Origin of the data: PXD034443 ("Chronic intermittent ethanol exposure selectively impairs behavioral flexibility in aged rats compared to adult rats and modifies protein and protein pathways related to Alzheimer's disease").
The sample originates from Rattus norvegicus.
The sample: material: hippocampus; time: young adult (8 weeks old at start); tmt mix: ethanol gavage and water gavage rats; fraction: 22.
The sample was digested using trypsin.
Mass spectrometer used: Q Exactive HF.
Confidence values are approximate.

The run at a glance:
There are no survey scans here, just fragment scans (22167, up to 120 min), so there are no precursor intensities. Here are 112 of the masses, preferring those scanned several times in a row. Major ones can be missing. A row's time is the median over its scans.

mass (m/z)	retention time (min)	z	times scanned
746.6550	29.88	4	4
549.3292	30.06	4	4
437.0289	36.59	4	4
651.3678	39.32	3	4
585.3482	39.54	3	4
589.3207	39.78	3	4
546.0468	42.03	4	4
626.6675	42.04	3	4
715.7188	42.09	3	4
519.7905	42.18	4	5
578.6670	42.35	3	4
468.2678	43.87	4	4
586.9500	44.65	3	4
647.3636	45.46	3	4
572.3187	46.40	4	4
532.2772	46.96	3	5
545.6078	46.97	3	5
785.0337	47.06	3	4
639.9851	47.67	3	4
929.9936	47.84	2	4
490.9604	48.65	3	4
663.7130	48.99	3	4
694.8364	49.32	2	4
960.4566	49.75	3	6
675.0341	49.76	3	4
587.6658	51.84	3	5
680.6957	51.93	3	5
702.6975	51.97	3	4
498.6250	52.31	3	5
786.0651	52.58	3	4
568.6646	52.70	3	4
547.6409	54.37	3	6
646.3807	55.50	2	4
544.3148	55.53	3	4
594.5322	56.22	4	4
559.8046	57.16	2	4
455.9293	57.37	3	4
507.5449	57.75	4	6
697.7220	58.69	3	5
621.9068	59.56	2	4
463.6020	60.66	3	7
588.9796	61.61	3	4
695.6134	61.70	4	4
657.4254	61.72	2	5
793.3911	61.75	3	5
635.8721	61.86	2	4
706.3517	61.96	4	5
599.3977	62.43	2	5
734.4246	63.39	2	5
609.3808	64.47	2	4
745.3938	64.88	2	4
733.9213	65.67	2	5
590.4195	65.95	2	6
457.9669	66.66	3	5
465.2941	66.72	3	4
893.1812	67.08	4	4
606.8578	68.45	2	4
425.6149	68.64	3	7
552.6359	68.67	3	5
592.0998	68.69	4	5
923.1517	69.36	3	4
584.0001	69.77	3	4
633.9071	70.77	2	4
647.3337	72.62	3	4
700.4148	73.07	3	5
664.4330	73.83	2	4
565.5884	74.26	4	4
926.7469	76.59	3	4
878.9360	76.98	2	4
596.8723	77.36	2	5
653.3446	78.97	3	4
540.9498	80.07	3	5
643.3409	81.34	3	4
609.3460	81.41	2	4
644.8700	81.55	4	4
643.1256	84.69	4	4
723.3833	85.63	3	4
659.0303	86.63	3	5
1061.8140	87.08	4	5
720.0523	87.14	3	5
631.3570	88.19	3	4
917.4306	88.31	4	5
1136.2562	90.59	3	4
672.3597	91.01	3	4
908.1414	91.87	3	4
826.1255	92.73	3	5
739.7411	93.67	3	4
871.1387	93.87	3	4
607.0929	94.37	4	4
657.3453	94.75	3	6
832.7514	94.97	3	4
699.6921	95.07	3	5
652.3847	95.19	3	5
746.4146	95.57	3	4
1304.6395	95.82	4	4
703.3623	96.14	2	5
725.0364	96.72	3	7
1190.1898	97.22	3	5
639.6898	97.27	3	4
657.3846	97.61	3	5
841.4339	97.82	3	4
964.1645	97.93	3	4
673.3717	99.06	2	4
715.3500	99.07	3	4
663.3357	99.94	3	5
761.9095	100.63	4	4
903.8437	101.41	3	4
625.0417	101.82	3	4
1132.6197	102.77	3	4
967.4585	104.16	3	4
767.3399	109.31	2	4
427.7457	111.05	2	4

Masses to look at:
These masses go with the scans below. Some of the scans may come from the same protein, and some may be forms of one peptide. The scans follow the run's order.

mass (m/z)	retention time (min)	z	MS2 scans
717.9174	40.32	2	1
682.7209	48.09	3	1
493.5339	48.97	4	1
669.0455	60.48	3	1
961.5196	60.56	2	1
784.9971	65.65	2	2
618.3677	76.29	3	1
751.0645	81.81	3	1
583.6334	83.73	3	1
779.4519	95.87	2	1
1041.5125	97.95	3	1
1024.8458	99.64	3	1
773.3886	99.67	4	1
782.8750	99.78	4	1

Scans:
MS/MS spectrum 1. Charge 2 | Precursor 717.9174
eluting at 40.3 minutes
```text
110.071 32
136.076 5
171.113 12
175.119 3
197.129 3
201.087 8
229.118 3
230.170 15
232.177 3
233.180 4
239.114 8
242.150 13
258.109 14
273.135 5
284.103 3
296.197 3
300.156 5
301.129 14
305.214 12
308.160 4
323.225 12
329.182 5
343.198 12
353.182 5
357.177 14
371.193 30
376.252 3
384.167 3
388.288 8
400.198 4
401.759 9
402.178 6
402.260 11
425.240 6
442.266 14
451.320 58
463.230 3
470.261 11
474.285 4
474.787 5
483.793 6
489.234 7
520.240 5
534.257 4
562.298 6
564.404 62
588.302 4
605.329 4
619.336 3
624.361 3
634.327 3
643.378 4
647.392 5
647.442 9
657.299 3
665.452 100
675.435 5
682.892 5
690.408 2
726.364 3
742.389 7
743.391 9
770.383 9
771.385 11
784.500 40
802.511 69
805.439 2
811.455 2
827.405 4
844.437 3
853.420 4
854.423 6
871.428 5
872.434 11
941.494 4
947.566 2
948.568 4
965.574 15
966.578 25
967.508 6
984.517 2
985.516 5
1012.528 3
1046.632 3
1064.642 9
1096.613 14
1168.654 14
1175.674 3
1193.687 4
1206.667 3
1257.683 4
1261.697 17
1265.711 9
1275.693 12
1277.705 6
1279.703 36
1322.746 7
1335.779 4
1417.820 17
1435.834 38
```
Peak assignments: 110.071 -> H immonium; 136.076 -> Y immonium; 171.113 -> b2; 201.087 -> internal-AE; 229.118 -> internal-EV; 239.114 -> internal-HT; 242.150 -> b3; 258.109 -> internal-GAE; 273.135 -> internal-YH-CO; 300.156 -> internal-AEV; 301.129 -> internal-YH; 305.214 -> cleaved tag; 343.198 -> a4; 353.182 -> b4-H2O; 357.177 -> internal-GAEV; 371.193 -> b4; 384.167 -> internal-YHT-H2O; 400.198 -> internal-VYH; 402.178 -> internal-YHT; 442.266 -> a5; 451.320 -> y1; 470.261 -> b5; 474.285 -> y5-H2O++; 474.787 -> y5-H2O++ 13C; 564.404 -> y2; 647.442 -> y3-H2O; 665.452 -> y3; 742.389 -> a7; 770.383 -> b7; 784.500 -> y4-H2O; 802.511 -> y4; 853.420 -> b8-H2O; 871.428 -> b8; 947.566 -> y5-H2O; 965.574 -> y5; 984.517 -> b9; 1046.632 -> y6-H2O; 1064.642 -> y6; 1175.674 -> y7-H2O; 1193.687 -> y7
Possible identities:
1) LGAEVYHTLK[TMTpro] (confidence 0.99)

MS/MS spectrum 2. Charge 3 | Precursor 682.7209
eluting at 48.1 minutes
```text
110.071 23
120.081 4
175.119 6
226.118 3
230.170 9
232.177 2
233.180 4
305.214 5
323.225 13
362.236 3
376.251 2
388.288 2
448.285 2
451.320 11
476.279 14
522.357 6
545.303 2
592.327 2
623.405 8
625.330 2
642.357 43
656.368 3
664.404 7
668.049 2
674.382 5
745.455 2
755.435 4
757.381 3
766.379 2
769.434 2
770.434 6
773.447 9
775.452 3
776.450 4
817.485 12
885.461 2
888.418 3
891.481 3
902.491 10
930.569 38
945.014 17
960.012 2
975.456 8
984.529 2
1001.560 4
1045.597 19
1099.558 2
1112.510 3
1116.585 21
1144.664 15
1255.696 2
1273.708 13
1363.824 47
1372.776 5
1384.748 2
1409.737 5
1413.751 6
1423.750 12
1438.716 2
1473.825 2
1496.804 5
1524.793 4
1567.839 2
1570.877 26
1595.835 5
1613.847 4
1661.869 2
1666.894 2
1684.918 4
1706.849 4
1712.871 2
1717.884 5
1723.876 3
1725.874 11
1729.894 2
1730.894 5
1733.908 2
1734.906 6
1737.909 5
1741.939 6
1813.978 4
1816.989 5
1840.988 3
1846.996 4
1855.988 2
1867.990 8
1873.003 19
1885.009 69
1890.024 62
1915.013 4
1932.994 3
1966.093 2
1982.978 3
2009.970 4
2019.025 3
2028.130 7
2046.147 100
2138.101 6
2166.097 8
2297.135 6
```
Peak assignments: 110.071 -> H immonium; 305.214 -> cleaved tag; 362.236 -> b1; 448.285 -> a2; 451.320 -> y1; 476.279 -> b2; 522.357 -> y2; 623.405 -> y3; 656.368 -> b4-H2O; 674.382 -> b4; 745.455 -> a5; 755.435 -> b5-H2O; 773.447 -> b5; 817.485 -> y4; 885.461 -> b6-NH3; 902.491 -> b6; 930.569 -> y5; 984.529 -> b7-NH3; 1001.560 -> b7; 1045.597 -> y6; 1099.558 -> b8-NH3; 1116.585 -> b8; 1144.664 -> y7; 1255.696 -> y8-H2O; 1273.708 -> y8; 1372.776 -> y9; 1423.750 -> b10; 1473.825 -> y10; 1496.804 -> a11; 1524.793 -> b11; 1567.839 -> a12; 1570.877 -> y11; 1595.835 -> b12; 1666.894 -> y12-H2O; 1684.918 -> y12; 2046.147 -> precursor
Possible identities:
1) [TMTpro]-GNPTVEVDLH[Carbamidomethyl]TAK[TMTpro] (confidence 0.90)

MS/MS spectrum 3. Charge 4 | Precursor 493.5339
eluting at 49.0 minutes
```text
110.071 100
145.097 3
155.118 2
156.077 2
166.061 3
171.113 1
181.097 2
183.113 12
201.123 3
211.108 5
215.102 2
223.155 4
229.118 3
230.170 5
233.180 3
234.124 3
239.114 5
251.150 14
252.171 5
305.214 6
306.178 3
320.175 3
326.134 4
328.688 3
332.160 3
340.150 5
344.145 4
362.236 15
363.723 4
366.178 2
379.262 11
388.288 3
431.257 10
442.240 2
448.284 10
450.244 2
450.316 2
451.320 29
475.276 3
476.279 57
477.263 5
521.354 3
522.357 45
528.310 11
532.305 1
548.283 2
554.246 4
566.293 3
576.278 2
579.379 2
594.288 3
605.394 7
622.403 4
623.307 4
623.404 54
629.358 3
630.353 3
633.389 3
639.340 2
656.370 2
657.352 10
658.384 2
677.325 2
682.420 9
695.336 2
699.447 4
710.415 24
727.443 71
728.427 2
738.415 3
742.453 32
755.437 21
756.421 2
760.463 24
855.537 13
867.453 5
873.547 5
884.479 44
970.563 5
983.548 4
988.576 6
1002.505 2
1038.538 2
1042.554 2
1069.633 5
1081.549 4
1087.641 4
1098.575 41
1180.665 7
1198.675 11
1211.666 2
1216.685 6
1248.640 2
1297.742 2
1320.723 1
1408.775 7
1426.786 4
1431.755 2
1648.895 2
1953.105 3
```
Relative to scan 2, the neutral mass is about 75.03 Da lighter. Recurring here: that scan's b1, b2, y1, y2 and y3.
Peak assignments: 110.071 -> H immonium; 155.118 -> internal-T[Dehydrated]V-CO; 181.097 -> internal-PT[Dehydrated]; 183.113 -> internal-T[Dehydrated]V; 201.123 -> internal-VE-CO; 211.108 -> internal-VE-H2O; 215.102 -> internal-VD; 223.155 -> internal-LH-CO; 229.118 -> internal-VE; 239.114 -> internal-HT; 251.150 -> internal-LH; 305.214 -> cleaved tag; 326.134 -> internal-EVD-H2O; 344.145 -> internal-EVD; 362.236 -> b1; 366.178 -> internal-DLH; 448.284 -> a2; 451.320 -> y1; 476.279 -> b2; 522.357 -> y2; 605.394 -> y3-H2O; 623.307 -> internal-PT[Dehydrated]VEVD; 623.404 -> y3; 639.340 -> b4-NH3; 656.370 -> b4; 658.384 -> y9++; 727.443 -> a5; 738.415 -> b5-NH3; 742.453 -> y4-H2O; 755.437 -> b5; 760.463 -> y4; 855.537 -> y5-H2O; 867.453 -> b6-NH3; 873.547 -> y5; 884.479 -> b6; 970.563 -> y6-H2O; 983.548 -> b7; 988.576 -> y6; 1069.633 -> y7-H2O; 1081.549 -> b8-NH3; 1087.641 -> y7; 1098.575 -> b8; 1198.675 -> y8-H2O; 1211.666 -> b9; 1216.685 -> y8; 1297.742 -> y9-H2O; 1431.755 -> b11-H2O
Possible identities:
1) [TMTpro]-GNPT[Dehydrated]VEVDLHTAK[TMTpro] (confidence 0.85)

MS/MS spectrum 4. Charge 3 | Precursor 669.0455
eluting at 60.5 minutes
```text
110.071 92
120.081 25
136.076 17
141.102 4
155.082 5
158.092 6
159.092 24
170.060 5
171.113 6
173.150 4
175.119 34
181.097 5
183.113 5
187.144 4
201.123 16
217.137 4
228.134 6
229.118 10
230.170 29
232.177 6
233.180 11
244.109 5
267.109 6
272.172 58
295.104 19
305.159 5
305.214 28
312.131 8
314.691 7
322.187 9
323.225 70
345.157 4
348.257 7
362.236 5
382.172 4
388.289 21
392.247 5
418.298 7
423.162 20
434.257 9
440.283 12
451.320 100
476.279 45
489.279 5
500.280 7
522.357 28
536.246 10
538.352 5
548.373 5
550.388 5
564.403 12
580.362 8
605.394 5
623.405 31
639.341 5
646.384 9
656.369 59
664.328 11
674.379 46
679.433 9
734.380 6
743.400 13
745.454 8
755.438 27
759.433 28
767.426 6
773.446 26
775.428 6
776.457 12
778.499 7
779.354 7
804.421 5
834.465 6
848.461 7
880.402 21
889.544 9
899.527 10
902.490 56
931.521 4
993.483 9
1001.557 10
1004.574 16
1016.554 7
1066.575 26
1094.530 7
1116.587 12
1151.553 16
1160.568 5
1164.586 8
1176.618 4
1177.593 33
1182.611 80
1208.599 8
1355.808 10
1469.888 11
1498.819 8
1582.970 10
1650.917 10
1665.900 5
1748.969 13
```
Compared with scan 2, this peptide measures about 41.03 Da lighter. Shared peaks include that scan's b4, b5, b6, b7, b8, y1, y2 and y3. Moved by the same mass: that scan's y4 to 776.457, y5 to 889.544, y6 to 1004.574.
Peak assignments: 110.071 -> H immonium; 305.214 -> cleaved tag; 362.236 -> b1; 382.172 -> internal-DLH[Oxidation]; 451.320 -> y1; 476.279 -> b2; 522.357 -> y2; 605.394 -> y3-H2O; 623.405 -> y3; 646.384 -> a4; 656.369 -> b4-H2O; 674.379 -> b4; 745.454 -> a5; 755.438 -> b5-H2O; 759.433 -> y4-NH3; 773.446 -> b5; 776.457 -> y4; 889.544 -> y5; 902.490 -> b6; 1001.557 -> b7; 1004.574 -> y6; 1116.587 -> b8
Possible identities:
1) [TMTpro]-GNPTVEVDLH[Oxidation]TAK[TMTpro] (confidence 0.75)

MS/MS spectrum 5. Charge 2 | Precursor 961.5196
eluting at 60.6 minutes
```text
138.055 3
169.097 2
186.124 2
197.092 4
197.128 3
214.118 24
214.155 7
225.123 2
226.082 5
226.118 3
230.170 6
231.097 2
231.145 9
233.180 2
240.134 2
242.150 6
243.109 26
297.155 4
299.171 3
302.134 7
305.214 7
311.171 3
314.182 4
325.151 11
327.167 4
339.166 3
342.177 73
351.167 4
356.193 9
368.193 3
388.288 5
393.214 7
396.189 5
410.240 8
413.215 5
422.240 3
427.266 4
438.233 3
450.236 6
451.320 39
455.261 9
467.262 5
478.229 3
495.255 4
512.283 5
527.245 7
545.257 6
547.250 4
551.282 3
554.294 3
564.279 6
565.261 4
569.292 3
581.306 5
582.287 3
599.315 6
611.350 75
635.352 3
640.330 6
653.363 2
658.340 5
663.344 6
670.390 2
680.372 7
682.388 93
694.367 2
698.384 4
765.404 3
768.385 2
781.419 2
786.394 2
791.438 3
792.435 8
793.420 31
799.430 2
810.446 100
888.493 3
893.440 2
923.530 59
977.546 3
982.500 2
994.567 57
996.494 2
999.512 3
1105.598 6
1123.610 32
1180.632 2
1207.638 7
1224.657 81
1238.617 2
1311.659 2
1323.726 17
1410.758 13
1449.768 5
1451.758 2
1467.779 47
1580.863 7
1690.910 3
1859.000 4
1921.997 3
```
Peak assignments: 186.124 -> a2; 197.092 -> b2-NH3; 214.118 -> b2; 214.155 -> internal-QI-CO; 231.097 -> internal-TE; 242.150 -> internal-QI; 243.109 -> internal-NQ; 299.171 -> internal-QIG; 302.134 -> internal-TEA; 305.214 -> cleaved tag; 314.182 -> a3; 325.151 -> b3-NH3; 342.177 -> b3; 356.193 -> internal-NQI; 413.215 -> internal-NQIG; 427.266 -> a4; 438.233 -> b4-NH3; 451.320 -> y1; 455.261 -> b4; 495.255 -> b5-NH3; 512.283 -> b5; 581.306 -> b6-H2O; 582.287 -> b6-NH3; 599.315 -> b6; 611.350 -> y2; 653.363 -> y9-H2O++; 670.390 -> a7; 680.372 -> b7-H2O; 682.388 -> y3; 698.384 -> b7; 781.419 -> b8-H2O; 792.435 -> y4-H2O; 793.420 -> y4-NH3; 799.430 -> b8; 810.446 -> y4; 923.530 -> y5; 977.546 -> y6-NH3; 994.567 -> y6; 999.512 -> b10; 1105.598 -> y7-H2O; 1123.610 -> y7; 1207.638 -> y8-NH3; 1224.657 -> y8; 1323.726 -> y9; 1410.758 -> y10; 1449.768 -> y11-H2O; 1467.779 -> y11; 1580.863 -> y12; 1690.910 -> y13-H2O
Possible identities:
1) VNQIGSVTEAIQAC[Carbamidomethyl]K[TMTpro] (confidence 0.99)

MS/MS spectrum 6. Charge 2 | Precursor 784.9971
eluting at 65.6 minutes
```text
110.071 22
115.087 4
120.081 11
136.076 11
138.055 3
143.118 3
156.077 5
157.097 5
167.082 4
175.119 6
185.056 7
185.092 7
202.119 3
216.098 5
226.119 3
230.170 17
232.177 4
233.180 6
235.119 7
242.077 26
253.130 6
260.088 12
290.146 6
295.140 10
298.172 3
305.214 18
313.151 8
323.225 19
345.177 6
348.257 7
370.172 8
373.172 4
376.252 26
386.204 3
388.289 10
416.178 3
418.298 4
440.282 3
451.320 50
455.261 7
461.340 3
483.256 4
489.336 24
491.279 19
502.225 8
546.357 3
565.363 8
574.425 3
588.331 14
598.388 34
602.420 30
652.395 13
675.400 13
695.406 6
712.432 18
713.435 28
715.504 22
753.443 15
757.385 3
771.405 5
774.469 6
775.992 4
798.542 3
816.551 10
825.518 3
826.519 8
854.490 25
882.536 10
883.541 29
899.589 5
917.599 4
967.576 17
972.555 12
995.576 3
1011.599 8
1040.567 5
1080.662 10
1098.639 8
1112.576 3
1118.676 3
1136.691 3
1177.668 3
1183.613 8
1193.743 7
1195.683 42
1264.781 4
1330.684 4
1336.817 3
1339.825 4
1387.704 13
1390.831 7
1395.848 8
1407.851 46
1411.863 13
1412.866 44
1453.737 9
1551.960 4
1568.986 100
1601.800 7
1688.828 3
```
Peak assignments: 305.214 -> cleaved tag; 348.257 -> a1; 376.252 -> b1; 451.320 -> y1; 461.340 -> a2; 489.336 -> b2; 565.363 -> y2; 574.425 -> a3; 602.420 -> b3; 652.395 -> y3; 715.504 -> b4; 753.443 -> y4; 775.992 -> precursor-H2O++; 798.542 -> b5-H2O; 816.551 -> b5; 854.490 -> y5; 899.589 -> b6-H2O; 917.599 -> b6; 967.576 -> y6; 1080.662 -> y7; 1118.676 -> b8; 1193.743 -> y8; 1568.986 -> precursor
Possible identities:
1) [TMTpro]-ALLLTTSNK[TMTpro] (confidence 0.99)

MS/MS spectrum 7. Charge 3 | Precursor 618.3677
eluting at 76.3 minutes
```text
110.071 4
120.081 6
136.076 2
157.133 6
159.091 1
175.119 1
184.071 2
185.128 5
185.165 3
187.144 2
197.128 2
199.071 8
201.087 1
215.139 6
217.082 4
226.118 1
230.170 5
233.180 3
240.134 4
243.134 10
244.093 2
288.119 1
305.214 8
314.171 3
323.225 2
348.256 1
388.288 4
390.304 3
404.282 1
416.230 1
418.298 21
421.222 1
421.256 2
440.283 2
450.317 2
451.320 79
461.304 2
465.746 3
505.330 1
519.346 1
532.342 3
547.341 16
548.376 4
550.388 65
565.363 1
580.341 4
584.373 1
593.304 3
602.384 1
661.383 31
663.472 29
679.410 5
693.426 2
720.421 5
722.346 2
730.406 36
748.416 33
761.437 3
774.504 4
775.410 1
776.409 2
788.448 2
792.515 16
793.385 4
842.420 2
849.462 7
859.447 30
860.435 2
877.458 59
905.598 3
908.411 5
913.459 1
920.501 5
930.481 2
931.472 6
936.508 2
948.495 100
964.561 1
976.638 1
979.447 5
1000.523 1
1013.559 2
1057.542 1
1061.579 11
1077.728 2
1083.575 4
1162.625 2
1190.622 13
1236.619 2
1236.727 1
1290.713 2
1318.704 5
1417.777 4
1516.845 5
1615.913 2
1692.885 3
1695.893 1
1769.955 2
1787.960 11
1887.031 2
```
Peak assignments: 157.133 -> internal-AL-CO; 185.128 -> internal-AL; 199.071 -> internal-SE-H2O; 201.087 -> internal-EA; 215.139 -> internal-LE-CO; 217.082 -> internal-SE; 243.134 -> internal-LE; 244.093 -> internal-EN; 288.119 -> internal-SEA; 305.214 -> cleaved tag; 314.171 -> internal-EAL; 390.304 -> a1; 418.298 -> b1; 451.320 -> y1; 519.346 -> a2; 547.341 -> b2; 550.388 -> y2; 661.383 -> b3; 663.472 -> y3; 720.421 -> a4; 730.406 -> b4-H2O; 748.416 -> b4; 774.504 -> y4-H2O; 792.515 -> y4; 849.462 -> a5; 859.447 -> b5-H2O; 860.435 -> b5-NH3; 877.458 -> b5; 905.598 -> y5; 920.501 -> a6; 930.481 -> b6-H2O; 931.472 -> b6-NH3; 948.495 -> b6; 976.638 -> y6; 1061.579 -> b7; 1162.625 -> a8; 1190.622 -> b8; 1417.777 -> y10-H2O
Possible identities:
1) [TMTpro]-LENSEALELVK[TMTpro] (confidence 0.99)

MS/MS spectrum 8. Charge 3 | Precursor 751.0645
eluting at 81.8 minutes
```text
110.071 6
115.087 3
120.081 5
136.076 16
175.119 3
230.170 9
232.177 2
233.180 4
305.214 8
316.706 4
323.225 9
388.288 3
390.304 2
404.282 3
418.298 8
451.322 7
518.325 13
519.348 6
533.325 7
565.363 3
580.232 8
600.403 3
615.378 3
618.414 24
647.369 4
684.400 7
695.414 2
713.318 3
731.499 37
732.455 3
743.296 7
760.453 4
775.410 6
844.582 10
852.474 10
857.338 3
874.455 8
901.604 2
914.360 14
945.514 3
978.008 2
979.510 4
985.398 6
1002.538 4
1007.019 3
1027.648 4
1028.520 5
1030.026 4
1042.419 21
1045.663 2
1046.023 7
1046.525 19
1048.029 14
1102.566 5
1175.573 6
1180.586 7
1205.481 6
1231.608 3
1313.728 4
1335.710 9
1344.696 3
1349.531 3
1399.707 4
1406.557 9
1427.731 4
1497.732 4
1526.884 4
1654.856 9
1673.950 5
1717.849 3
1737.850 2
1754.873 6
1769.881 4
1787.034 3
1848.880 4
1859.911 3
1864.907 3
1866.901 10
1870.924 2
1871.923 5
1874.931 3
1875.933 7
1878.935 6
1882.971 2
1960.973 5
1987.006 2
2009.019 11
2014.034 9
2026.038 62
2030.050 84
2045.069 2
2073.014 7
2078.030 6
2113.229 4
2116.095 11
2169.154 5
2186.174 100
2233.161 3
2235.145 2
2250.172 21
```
Peak assignments: 305.214 -> cleaved tag; 390.304 -> a1; 418.298 -> b1; 451.322 -> y1; 533.325 -> b2; 565.363 -> y2; 647.369 -> b3; 732.455 -> a4; 760.453 -> b4; 852.474 -> y5; 1102.566 -> y7; 1231.608 -> y8; 1335.710 -> b9-CH4SO; 1344.696 -> y9; 1399.707 -> b9; 1427.731 -> y10-CH4SO; 1654.856 -> y12-CH4SO; 1769.881 -> y13-CH4SO
Possible identities:
1) [TMTpro]-LDNLM[Oxidation]LELDGTENK[TMTpro] + a sodium ion in place of a proton (+21.982 Da) (site open) (confidence 0.40)

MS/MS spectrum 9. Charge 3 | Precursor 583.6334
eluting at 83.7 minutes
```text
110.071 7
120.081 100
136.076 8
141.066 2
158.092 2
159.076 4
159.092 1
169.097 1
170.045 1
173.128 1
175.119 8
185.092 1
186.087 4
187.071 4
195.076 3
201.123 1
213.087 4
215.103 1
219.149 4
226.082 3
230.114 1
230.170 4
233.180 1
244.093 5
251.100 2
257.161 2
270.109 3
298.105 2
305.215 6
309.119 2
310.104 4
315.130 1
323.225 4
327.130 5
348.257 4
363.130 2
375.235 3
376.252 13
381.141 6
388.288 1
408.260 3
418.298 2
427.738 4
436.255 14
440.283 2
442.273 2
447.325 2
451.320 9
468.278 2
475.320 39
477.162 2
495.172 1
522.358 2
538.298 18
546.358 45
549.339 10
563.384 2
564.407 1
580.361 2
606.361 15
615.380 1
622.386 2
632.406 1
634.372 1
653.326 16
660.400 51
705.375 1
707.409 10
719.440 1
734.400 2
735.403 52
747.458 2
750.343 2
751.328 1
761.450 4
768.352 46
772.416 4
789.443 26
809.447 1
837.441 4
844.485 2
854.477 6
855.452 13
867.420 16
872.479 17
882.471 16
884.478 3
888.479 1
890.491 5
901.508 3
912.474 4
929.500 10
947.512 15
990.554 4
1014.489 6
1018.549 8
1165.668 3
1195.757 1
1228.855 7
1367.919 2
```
Peak assignments: 120.081 -> F immonium; 136.076 -> Y immonium; 158.092 -> y1-NH3; 159.076 -> internal-GE-CO; 173.128 -> internal-TV-CO; 175.119 -> y1; 187.071 -> internal-GE; 201.123 -> internal-TV; 215.103 -> internal-VD; 257.161 -> y2-NH3; 305.215 -> cleaved tag; 375.235 -> y3; 408.260 -> a1; 436.255 -> b1; 495.172 -> internal-DDYT; 538.298 -> y4; 549.339 -> b2; 606.361 -> b3; 653.326 -> y5; 707.409 -> a4; 735.403 -> b4; 750.343 -> y6-H2O; 751.328 -> y6-NH3; 768.352 -> y6; 854.477 -> a5; 867.420 -> y7; 882.471 -> b5; 1014.489 -> y8
Possible identities:
1) [TMTpro]-MLGEFVDDYTVR (confidence 0.99)

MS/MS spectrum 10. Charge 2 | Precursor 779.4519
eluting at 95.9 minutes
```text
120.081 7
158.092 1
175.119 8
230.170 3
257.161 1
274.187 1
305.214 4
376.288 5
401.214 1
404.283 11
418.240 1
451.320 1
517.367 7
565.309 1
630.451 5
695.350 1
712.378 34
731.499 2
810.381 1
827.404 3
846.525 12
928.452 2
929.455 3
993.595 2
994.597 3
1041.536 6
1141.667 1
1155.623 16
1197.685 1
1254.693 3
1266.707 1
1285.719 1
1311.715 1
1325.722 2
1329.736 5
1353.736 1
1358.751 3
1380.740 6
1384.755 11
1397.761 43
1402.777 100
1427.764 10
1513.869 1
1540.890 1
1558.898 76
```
Peak assignments: 120.081 -> F immonium; 158.092 -> y1-NH3; 175.119 -> y1; 257.161 -> y2-NH3; 274.187 -> y2; 305.214 -> cleaved tag; 376.288 -> a1; 401.214 -> y4-NH3; 404.283 -> b1; 418.240 -> y4; 517.367 -> b2; 565.309 -> y5; 630.451 -> b3; 695.350 -> y6-NH3; 712.378 -> y6; 731.499 -> b4; 810.381 -> y7-NH3; 827.404 -> y7; 846.525 -> b5; 928.452 -> y8; 993.595 -> b6; 994.597 -> b6 13C; 1041.536 -> y9; 1197.685 -> b8; 1266.707 -> b9-H2O
Possible identities:
1) [TMTpro]-VLITDFFGSVR (confidence 0.99)

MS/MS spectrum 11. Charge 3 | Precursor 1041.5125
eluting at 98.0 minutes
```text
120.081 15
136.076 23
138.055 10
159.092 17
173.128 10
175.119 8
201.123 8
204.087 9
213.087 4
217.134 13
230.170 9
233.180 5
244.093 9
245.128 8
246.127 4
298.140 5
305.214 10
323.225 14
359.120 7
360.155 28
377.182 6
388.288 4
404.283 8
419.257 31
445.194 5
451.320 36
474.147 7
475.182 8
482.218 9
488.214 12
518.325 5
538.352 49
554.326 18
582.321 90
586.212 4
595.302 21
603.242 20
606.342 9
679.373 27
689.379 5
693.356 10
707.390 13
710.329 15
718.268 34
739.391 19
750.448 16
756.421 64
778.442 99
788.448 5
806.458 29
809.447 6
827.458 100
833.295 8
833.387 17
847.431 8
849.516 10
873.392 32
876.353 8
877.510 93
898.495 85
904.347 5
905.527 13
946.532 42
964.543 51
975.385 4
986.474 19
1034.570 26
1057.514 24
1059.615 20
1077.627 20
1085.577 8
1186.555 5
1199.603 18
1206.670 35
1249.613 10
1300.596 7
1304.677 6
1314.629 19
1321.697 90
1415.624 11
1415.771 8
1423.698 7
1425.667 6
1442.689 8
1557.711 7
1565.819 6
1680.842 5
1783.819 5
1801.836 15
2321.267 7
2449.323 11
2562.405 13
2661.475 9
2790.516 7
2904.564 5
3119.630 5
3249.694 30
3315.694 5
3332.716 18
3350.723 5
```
Peak assignments: 120.081 -> F immonium; 136.076 -> Y immonium; 159.092 -> W immonium; 173.128 -> internal-SI-CO; 201.123 -> internal-SI; 213.087 -> internal-DP; 217.134 -> internal-PF-CO; 244.093 -> internal-DQ; 245.128 -> internal-PF; 305.214 -> cleaved tag; 359.120 -> internal-DQD; 360.155 -> internal-DPF; 419.257 -> b1; 445.194 -> internal-SIED; 451.320 -> y1; 474.147 -> internal-DQDD; 475.182 -> internal-DPFD; 488.214 -> internal-PFDQ; 538.352 -> y2; 554.326 -> a2; 582.321 -> b2; 603.242 -> internal-PFDQD; 679.373 -> b3; 718.268 -> internal-PFDQDD; 739.391 -> y3-NH3; 750.448 -> a4; 756.421 -> y3; 778.442 -> b4; 809.447 -> y4-H2O; 827.458 -> y4; 849.516 -> a5; 877.510 -> b5; 898.495 -> y5; 946.532 -> b6-H2O; 964.543 -> b6; 1059.615 -> b7-H2O; 1077.627 -> b7; 1199.603 -> y7; 1206.670 -> b8; 1304.677 -> b9-NH3; 1314.629 -> y8; 1321.697 -> b9; 1425.667 -> y9-NH3; 1442.689 -> y9; 1557.711 -> y10; 1565.819 -> b11; 1680.842 -> b12; 1783.819 -> y12-H2O; 1801.836 -> y12
Possible identities:
1) [TMTpro]-NYPVVSIEDPFDQDDWAAW[Dioxidation]SK[TMTpro] (confidence 0.90)

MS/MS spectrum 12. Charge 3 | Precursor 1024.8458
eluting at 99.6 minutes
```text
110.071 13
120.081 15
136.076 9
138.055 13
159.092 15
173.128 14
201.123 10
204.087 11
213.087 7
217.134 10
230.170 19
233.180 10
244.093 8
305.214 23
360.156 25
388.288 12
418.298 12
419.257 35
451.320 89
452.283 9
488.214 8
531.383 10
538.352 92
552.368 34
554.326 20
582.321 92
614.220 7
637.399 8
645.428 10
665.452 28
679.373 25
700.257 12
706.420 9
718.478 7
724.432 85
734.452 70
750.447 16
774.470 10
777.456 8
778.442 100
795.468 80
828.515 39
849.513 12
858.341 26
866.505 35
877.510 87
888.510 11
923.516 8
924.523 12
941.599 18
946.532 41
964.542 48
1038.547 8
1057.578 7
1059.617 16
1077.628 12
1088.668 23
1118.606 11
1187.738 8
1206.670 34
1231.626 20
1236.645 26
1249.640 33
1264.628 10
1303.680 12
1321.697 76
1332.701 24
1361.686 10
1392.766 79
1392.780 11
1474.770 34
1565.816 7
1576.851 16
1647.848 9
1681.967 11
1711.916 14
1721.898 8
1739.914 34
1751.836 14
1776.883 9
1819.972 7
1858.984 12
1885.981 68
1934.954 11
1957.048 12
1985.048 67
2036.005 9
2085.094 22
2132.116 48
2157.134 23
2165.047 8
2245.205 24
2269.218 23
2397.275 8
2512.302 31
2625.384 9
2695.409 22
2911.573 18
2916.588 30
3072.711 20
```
Peak assignments: 120.081 -> F immonium; 136.076 -> Y immonium; 159.092 -> W immonium; 173.128 -> internal-SI-CO; 201.123 -> internal-SI; 213.087 -> internal-DP; 244.093 -> internal-DQ; 305.214 -> cleaved tag; 360.156 -> internal-DPF; 419.257 -> b1; 451.320 -> y1; 488.214 -> internal-PFDQ; 538.352 -> y2; 554.326 -> a2; 582.321 -> b2; 679.373 -> b3; 700.257 -> internal-PFDQD[Dehydrated]D; 706.420 -> y3-H2O; 724.432 -> y3; 750.447 -> a4; 777.456 -> y4-H2O; 778.442 -> b4; 795.468 -> y4; 849.513 -> a5; 866.505 -> y5; 877.510 -> b5; 946.532 -> b6-H2O; 964.542 -> b6; 1059.617 -> b7-H2O; 1077.628 -> b7; 1206.670 -> b8; 1264.628 -> y8; 1303.680 -> b9-H2O; 1321.697 -> b9; 1565.816 -> b11; 1751.836 -> y12
Possible identities:
1) [TMTpro]-NYPVVSIEDPFDQD[Dehydrated]DWAAWSK[TMTpro] (confidence 0.40)
2) [TMTpro]-NYPVVSIEDPFDQDD[Dehydrated]WAAWSK[TMTpro] (confidence 0.40)
3) [TMTpro]-NYPVVSIEDPFD[Dehydrated]QDDWAAWSK[TMTpro] (confidence 0.10)
These differ only in where the modification sits.

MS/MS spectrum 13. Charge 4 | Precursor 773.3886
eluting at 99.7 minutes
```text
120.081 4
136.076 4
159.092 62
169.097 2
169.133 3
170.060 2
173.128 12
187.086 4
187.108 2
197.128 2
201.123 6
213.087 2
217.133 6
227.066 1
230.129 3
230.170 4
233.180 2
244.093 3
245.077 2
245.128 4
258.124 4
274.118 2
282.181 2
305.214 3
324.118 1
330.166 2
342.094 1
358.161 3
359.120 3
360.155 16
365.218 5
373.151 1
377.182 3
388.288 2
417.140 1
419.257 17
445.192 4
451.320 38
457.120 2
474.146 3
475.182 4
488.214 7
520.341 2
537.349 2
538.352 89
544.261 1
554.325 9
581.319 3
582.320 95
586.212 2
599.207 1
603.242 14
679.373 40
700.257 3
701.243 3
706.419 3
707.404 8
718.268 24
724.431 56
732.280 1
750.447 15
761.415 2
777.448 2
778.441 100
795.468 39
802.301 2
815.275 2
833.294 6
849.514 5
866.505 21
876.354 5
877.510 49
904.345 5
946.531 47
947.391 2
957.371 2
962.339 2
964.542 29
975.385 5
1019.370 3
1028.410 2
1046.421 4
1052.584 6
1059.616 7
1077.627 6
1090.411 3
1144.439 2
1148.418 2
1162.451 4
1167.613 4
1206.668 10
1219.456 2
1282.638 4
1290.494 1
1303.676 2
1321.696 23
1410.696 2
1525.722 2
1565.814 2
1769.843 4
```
Against scan 11, the neutral mass is about 31.99 Da lighter. The peaks in common include scan 11's b5, b6, b7, b8, b9, b11, y1 and y2. Shifted by that mass: that scan's y3 to 724.431, y4 to 795.468, y5 to 866.505, y7 to 1167.613, y8 to 1282.638.
Peak assignments: 120.081 -> F immonium; 136.076 -> Y immonium; 159.092 -> W immonium; 169.097 -> internal-VS-H2O; 169.133 -> internal-PV-CO; 173.128 -> internal-SI-CO; 187.108 -> internal-VS; 197.128 -> internal-PV; 201.123 -> internal-SI; 213.087 -> internal-DP; 217.133 -> internal-PF-CO; 227.066 -> internal-ED-H2O; 230.129 -> internal-WA-CO; 244.093 -> internal-DQ; 245.077 -> internal-ED; 245.128 -> internal-PF; 258.124 -> internal-WA; 274.118 -> internal-WS; 305.214 -> cleaved tag; 330.166 -> internal-SIE; 358.161 -> internal-IED; 359.120 -> internal-DQD; 360.155 -> internal-DPF; 373.151 -> internal-DWA; 417.140 -> internal-DDW; 419.257 -> b1; 445.192 -> internal-SIED; 451.320 -> y1; 474.146 -> internal-DQDD; 475.182 -> internal-DPFD; 488.214 -> internal-PFDQ; 520.341 -> y2-H2O; 538.352 -> y2; 554.325 -> a2; 582.320 -> b2; 603.242 -> internal-PFDQD; 679.373 -> b3; 706.419 -> y3-H2O; 707.404 -> y3-NH3; 718.268 -> internal-PFDQDD; 724.431 -> y3; 750.447 -> a4; 761.415 -> b4-NH3; 778.441 -> b4; 795.468 -> y4; 849.514 -> a5; 866.505 -> y5; 877.510 -> b5; 946.531 -> b6-H2O; 964.542 -> b6; 1052.584 -> y6; 1059.616 -> b7-H2O; 1077.627 -> b7; 1167.613 -> y7; 1206.668 -> b8; 1282.638 -> y8; 1303.676 -> b9-H2O; 1321.696 -> b9; 1410.696 -> y9; 1525.722 -> y10; 1565.814 -> b11; 1769.843 -> y12
Possible identities:
1) [TMTpro]-NYPVVSIEDPFDQDDWAAWSK[TMTpro] (confidence 0.99)

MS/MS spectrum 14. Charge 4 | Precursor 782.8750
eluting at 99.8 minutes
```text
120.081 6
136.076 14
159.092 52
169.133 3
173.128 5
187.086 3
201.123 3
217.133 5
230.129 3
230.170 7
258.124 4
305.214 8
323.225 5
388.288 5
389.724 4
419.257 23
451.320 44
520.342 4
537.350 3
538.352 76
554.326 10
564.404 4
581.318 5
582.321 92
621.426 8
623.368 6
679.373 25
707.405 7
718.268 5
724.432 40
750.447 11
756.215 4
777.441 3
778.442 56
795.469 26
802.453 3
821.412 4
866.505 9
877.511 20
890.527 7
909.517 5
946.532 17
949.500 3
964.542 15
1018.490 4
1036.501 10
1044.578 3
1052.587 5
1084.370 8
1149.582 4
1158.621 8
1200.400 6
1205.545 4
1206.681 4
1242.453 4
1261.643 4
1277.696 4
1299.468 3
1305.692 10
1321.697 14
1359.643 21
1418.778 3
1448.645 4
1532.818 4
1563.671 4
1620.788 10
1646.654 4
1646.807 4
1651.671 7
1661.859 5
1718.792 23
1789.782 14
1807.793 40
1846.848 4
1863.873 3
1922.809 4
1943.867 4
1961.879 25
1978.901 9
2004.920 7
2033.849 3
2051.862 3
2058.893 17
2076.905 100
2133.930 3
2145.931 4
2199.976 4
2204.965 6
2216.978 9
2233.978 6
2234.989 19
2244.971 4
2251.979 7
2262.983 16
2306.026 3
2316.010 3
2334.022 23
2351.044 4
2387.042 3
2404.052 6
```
Relative to scan 13, the neutral mass is about 37.95 Da heavier. Recurring here: that scan's b6, b9, y1, y2, y3, y4, y5 and y6. Shifted by that mass: that scan's y10 to 1563.671, y12 to 1807.793.
Peak assignments: 120.081 -> F immonium; 136.076 -> Y immonium; 159.092 -> W immonium; 173.128 -> internal-SI-CO; 201.123 -> internal-SI; 230.129 -> internal-WA-CO; 258.124 -> internal-WA; 305.214 -> cleaved tag; 389.724 -> y4-NH3++; 419.257 -> b1; 451.320 -> y1; 520.342 -> y2-H2O; 538.352 -> y2; 554.326 -> a2; 582.321 -> b2; 679.373 -> b3; 707.405 -> y3-NH3; 724.432 -> y3; 750.447 -> a4; 756.215 -> internal-PFD[Cation:Ca]QDD; 778.442 -> b4; 795.469 -> y4; 866.505 -> y5; 877.511 -> b5; 946.532 -> b6-H2O; 964.542 -> b6; 1052.587 -> y6; 1321.697 -> b9; 1563.671 -> y10; 1718.792 -> b12; 1789.782 -> y12-H2O; 1807.793 -> y12; 1846.848 -> b13; 1922.809 -> y13; 1943.867 -> b14-H2O; 1961.879 -> b14; 2033.849 -> y14-H2O; 2051.862 -> y14; 2058.893 -> b15-H2O; 2076.905 -> b15; 2233.978 -> y16-H2O; 2234.989 -> a16; 2244.971 -> b16-H2O; 2251.979 -> y16; 2262.983 -> b16; 2306.026 -> a17; 2316.010 -> b17-H2O; 2334.022 -> b17; 2351.044 -> y17; 2387.042 -> b18-H2O
Possible identities:
1) [TMTpro]-NYPVVSIEDPFDQDDWAAWSK[TMTpro] with a calcium ion in place of two protons (+37.947 Da); the site is not settled (confidence 0.90)

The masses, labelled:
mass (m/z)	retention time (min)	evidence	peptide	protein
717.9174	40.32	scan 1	LGAEVYHTLK[TMTpro]	Eno2
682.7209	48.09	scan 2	[TMTpro]-GNPTVEVDLH[Carbamidomethyl]TAK[TMTpro]	Eno2 (or a close relative)
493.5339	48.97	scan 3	[TMTpro]-GNPT[Dehydrated]VEVDLHTAK[TMTpro]	Eno2 (or a close relative)
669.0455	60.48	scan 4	[TMTpro]-GNPTVEVDLH[Oxidation]TAK[TMTpro] (uncertain)	Eno2 (or a close relative), if the peptide is right
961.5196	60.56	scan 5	VNQIGSVTEAIQAC[Carbamidomethyl]K[TMTpro]	Eno2
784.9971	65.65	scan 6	[TMTpro]-ALLLTTSNK[TMTpro]	Tax1bp1
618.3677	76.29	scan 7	[TMTpro]-LENSEALELVK[TMTpro]	Eno2
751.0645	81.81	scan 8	[TMTpro]-LDNLM[Oxidation]LELDGTENK[TMTpro] with a sodium ion in place of a proton (+21.982 Da) (unlocalised) (only a guess)	Eno2, if the peptide is right
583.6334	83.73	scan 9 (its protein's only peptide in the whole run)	[TMTpro]-MLGEFVDDYTVR	Psmd14 (rests on one peptide)
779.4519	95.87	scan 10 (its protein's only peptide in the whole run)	[TMTpro]-VLITDFFGSVR	Pigk (rests on one peptide)
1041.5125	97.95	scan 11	[TMTpro]-NYPVVSIEDPFDQDDWAAW[Dioxidation]SK[TMTpro]	Eno2
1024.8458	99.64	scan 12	[TMTpro]-NYPVVSIEDPFDQD[Dehydrated]DWAAWSK[TMTpro] (site uncertain)	Eno2
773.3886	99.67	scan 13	[TMTpro]-NYPVVSIEDPFDQDDWAAWSK[TMTpro]	Eno2
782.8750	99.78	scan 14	[TMTpro]-NYPVVSIEDPFDQDDWAAWSK[TMTpro] with a calcium ion in place of two protons (+37.947 Da) (unlocalised)	Eno2

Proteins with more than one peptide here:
- Scans 1, 2, 3, 5, 7, 11, 12, 13 and 14: 5 peptides of Gamma-enolase (Eno2, P07323). These scans cover residues 16-28, 184-193, 218-228, 286-306 and 344-358 of its 434 residues. 1 of the peptides could also come from a close relative. Scans 4 and 8 may belong here too.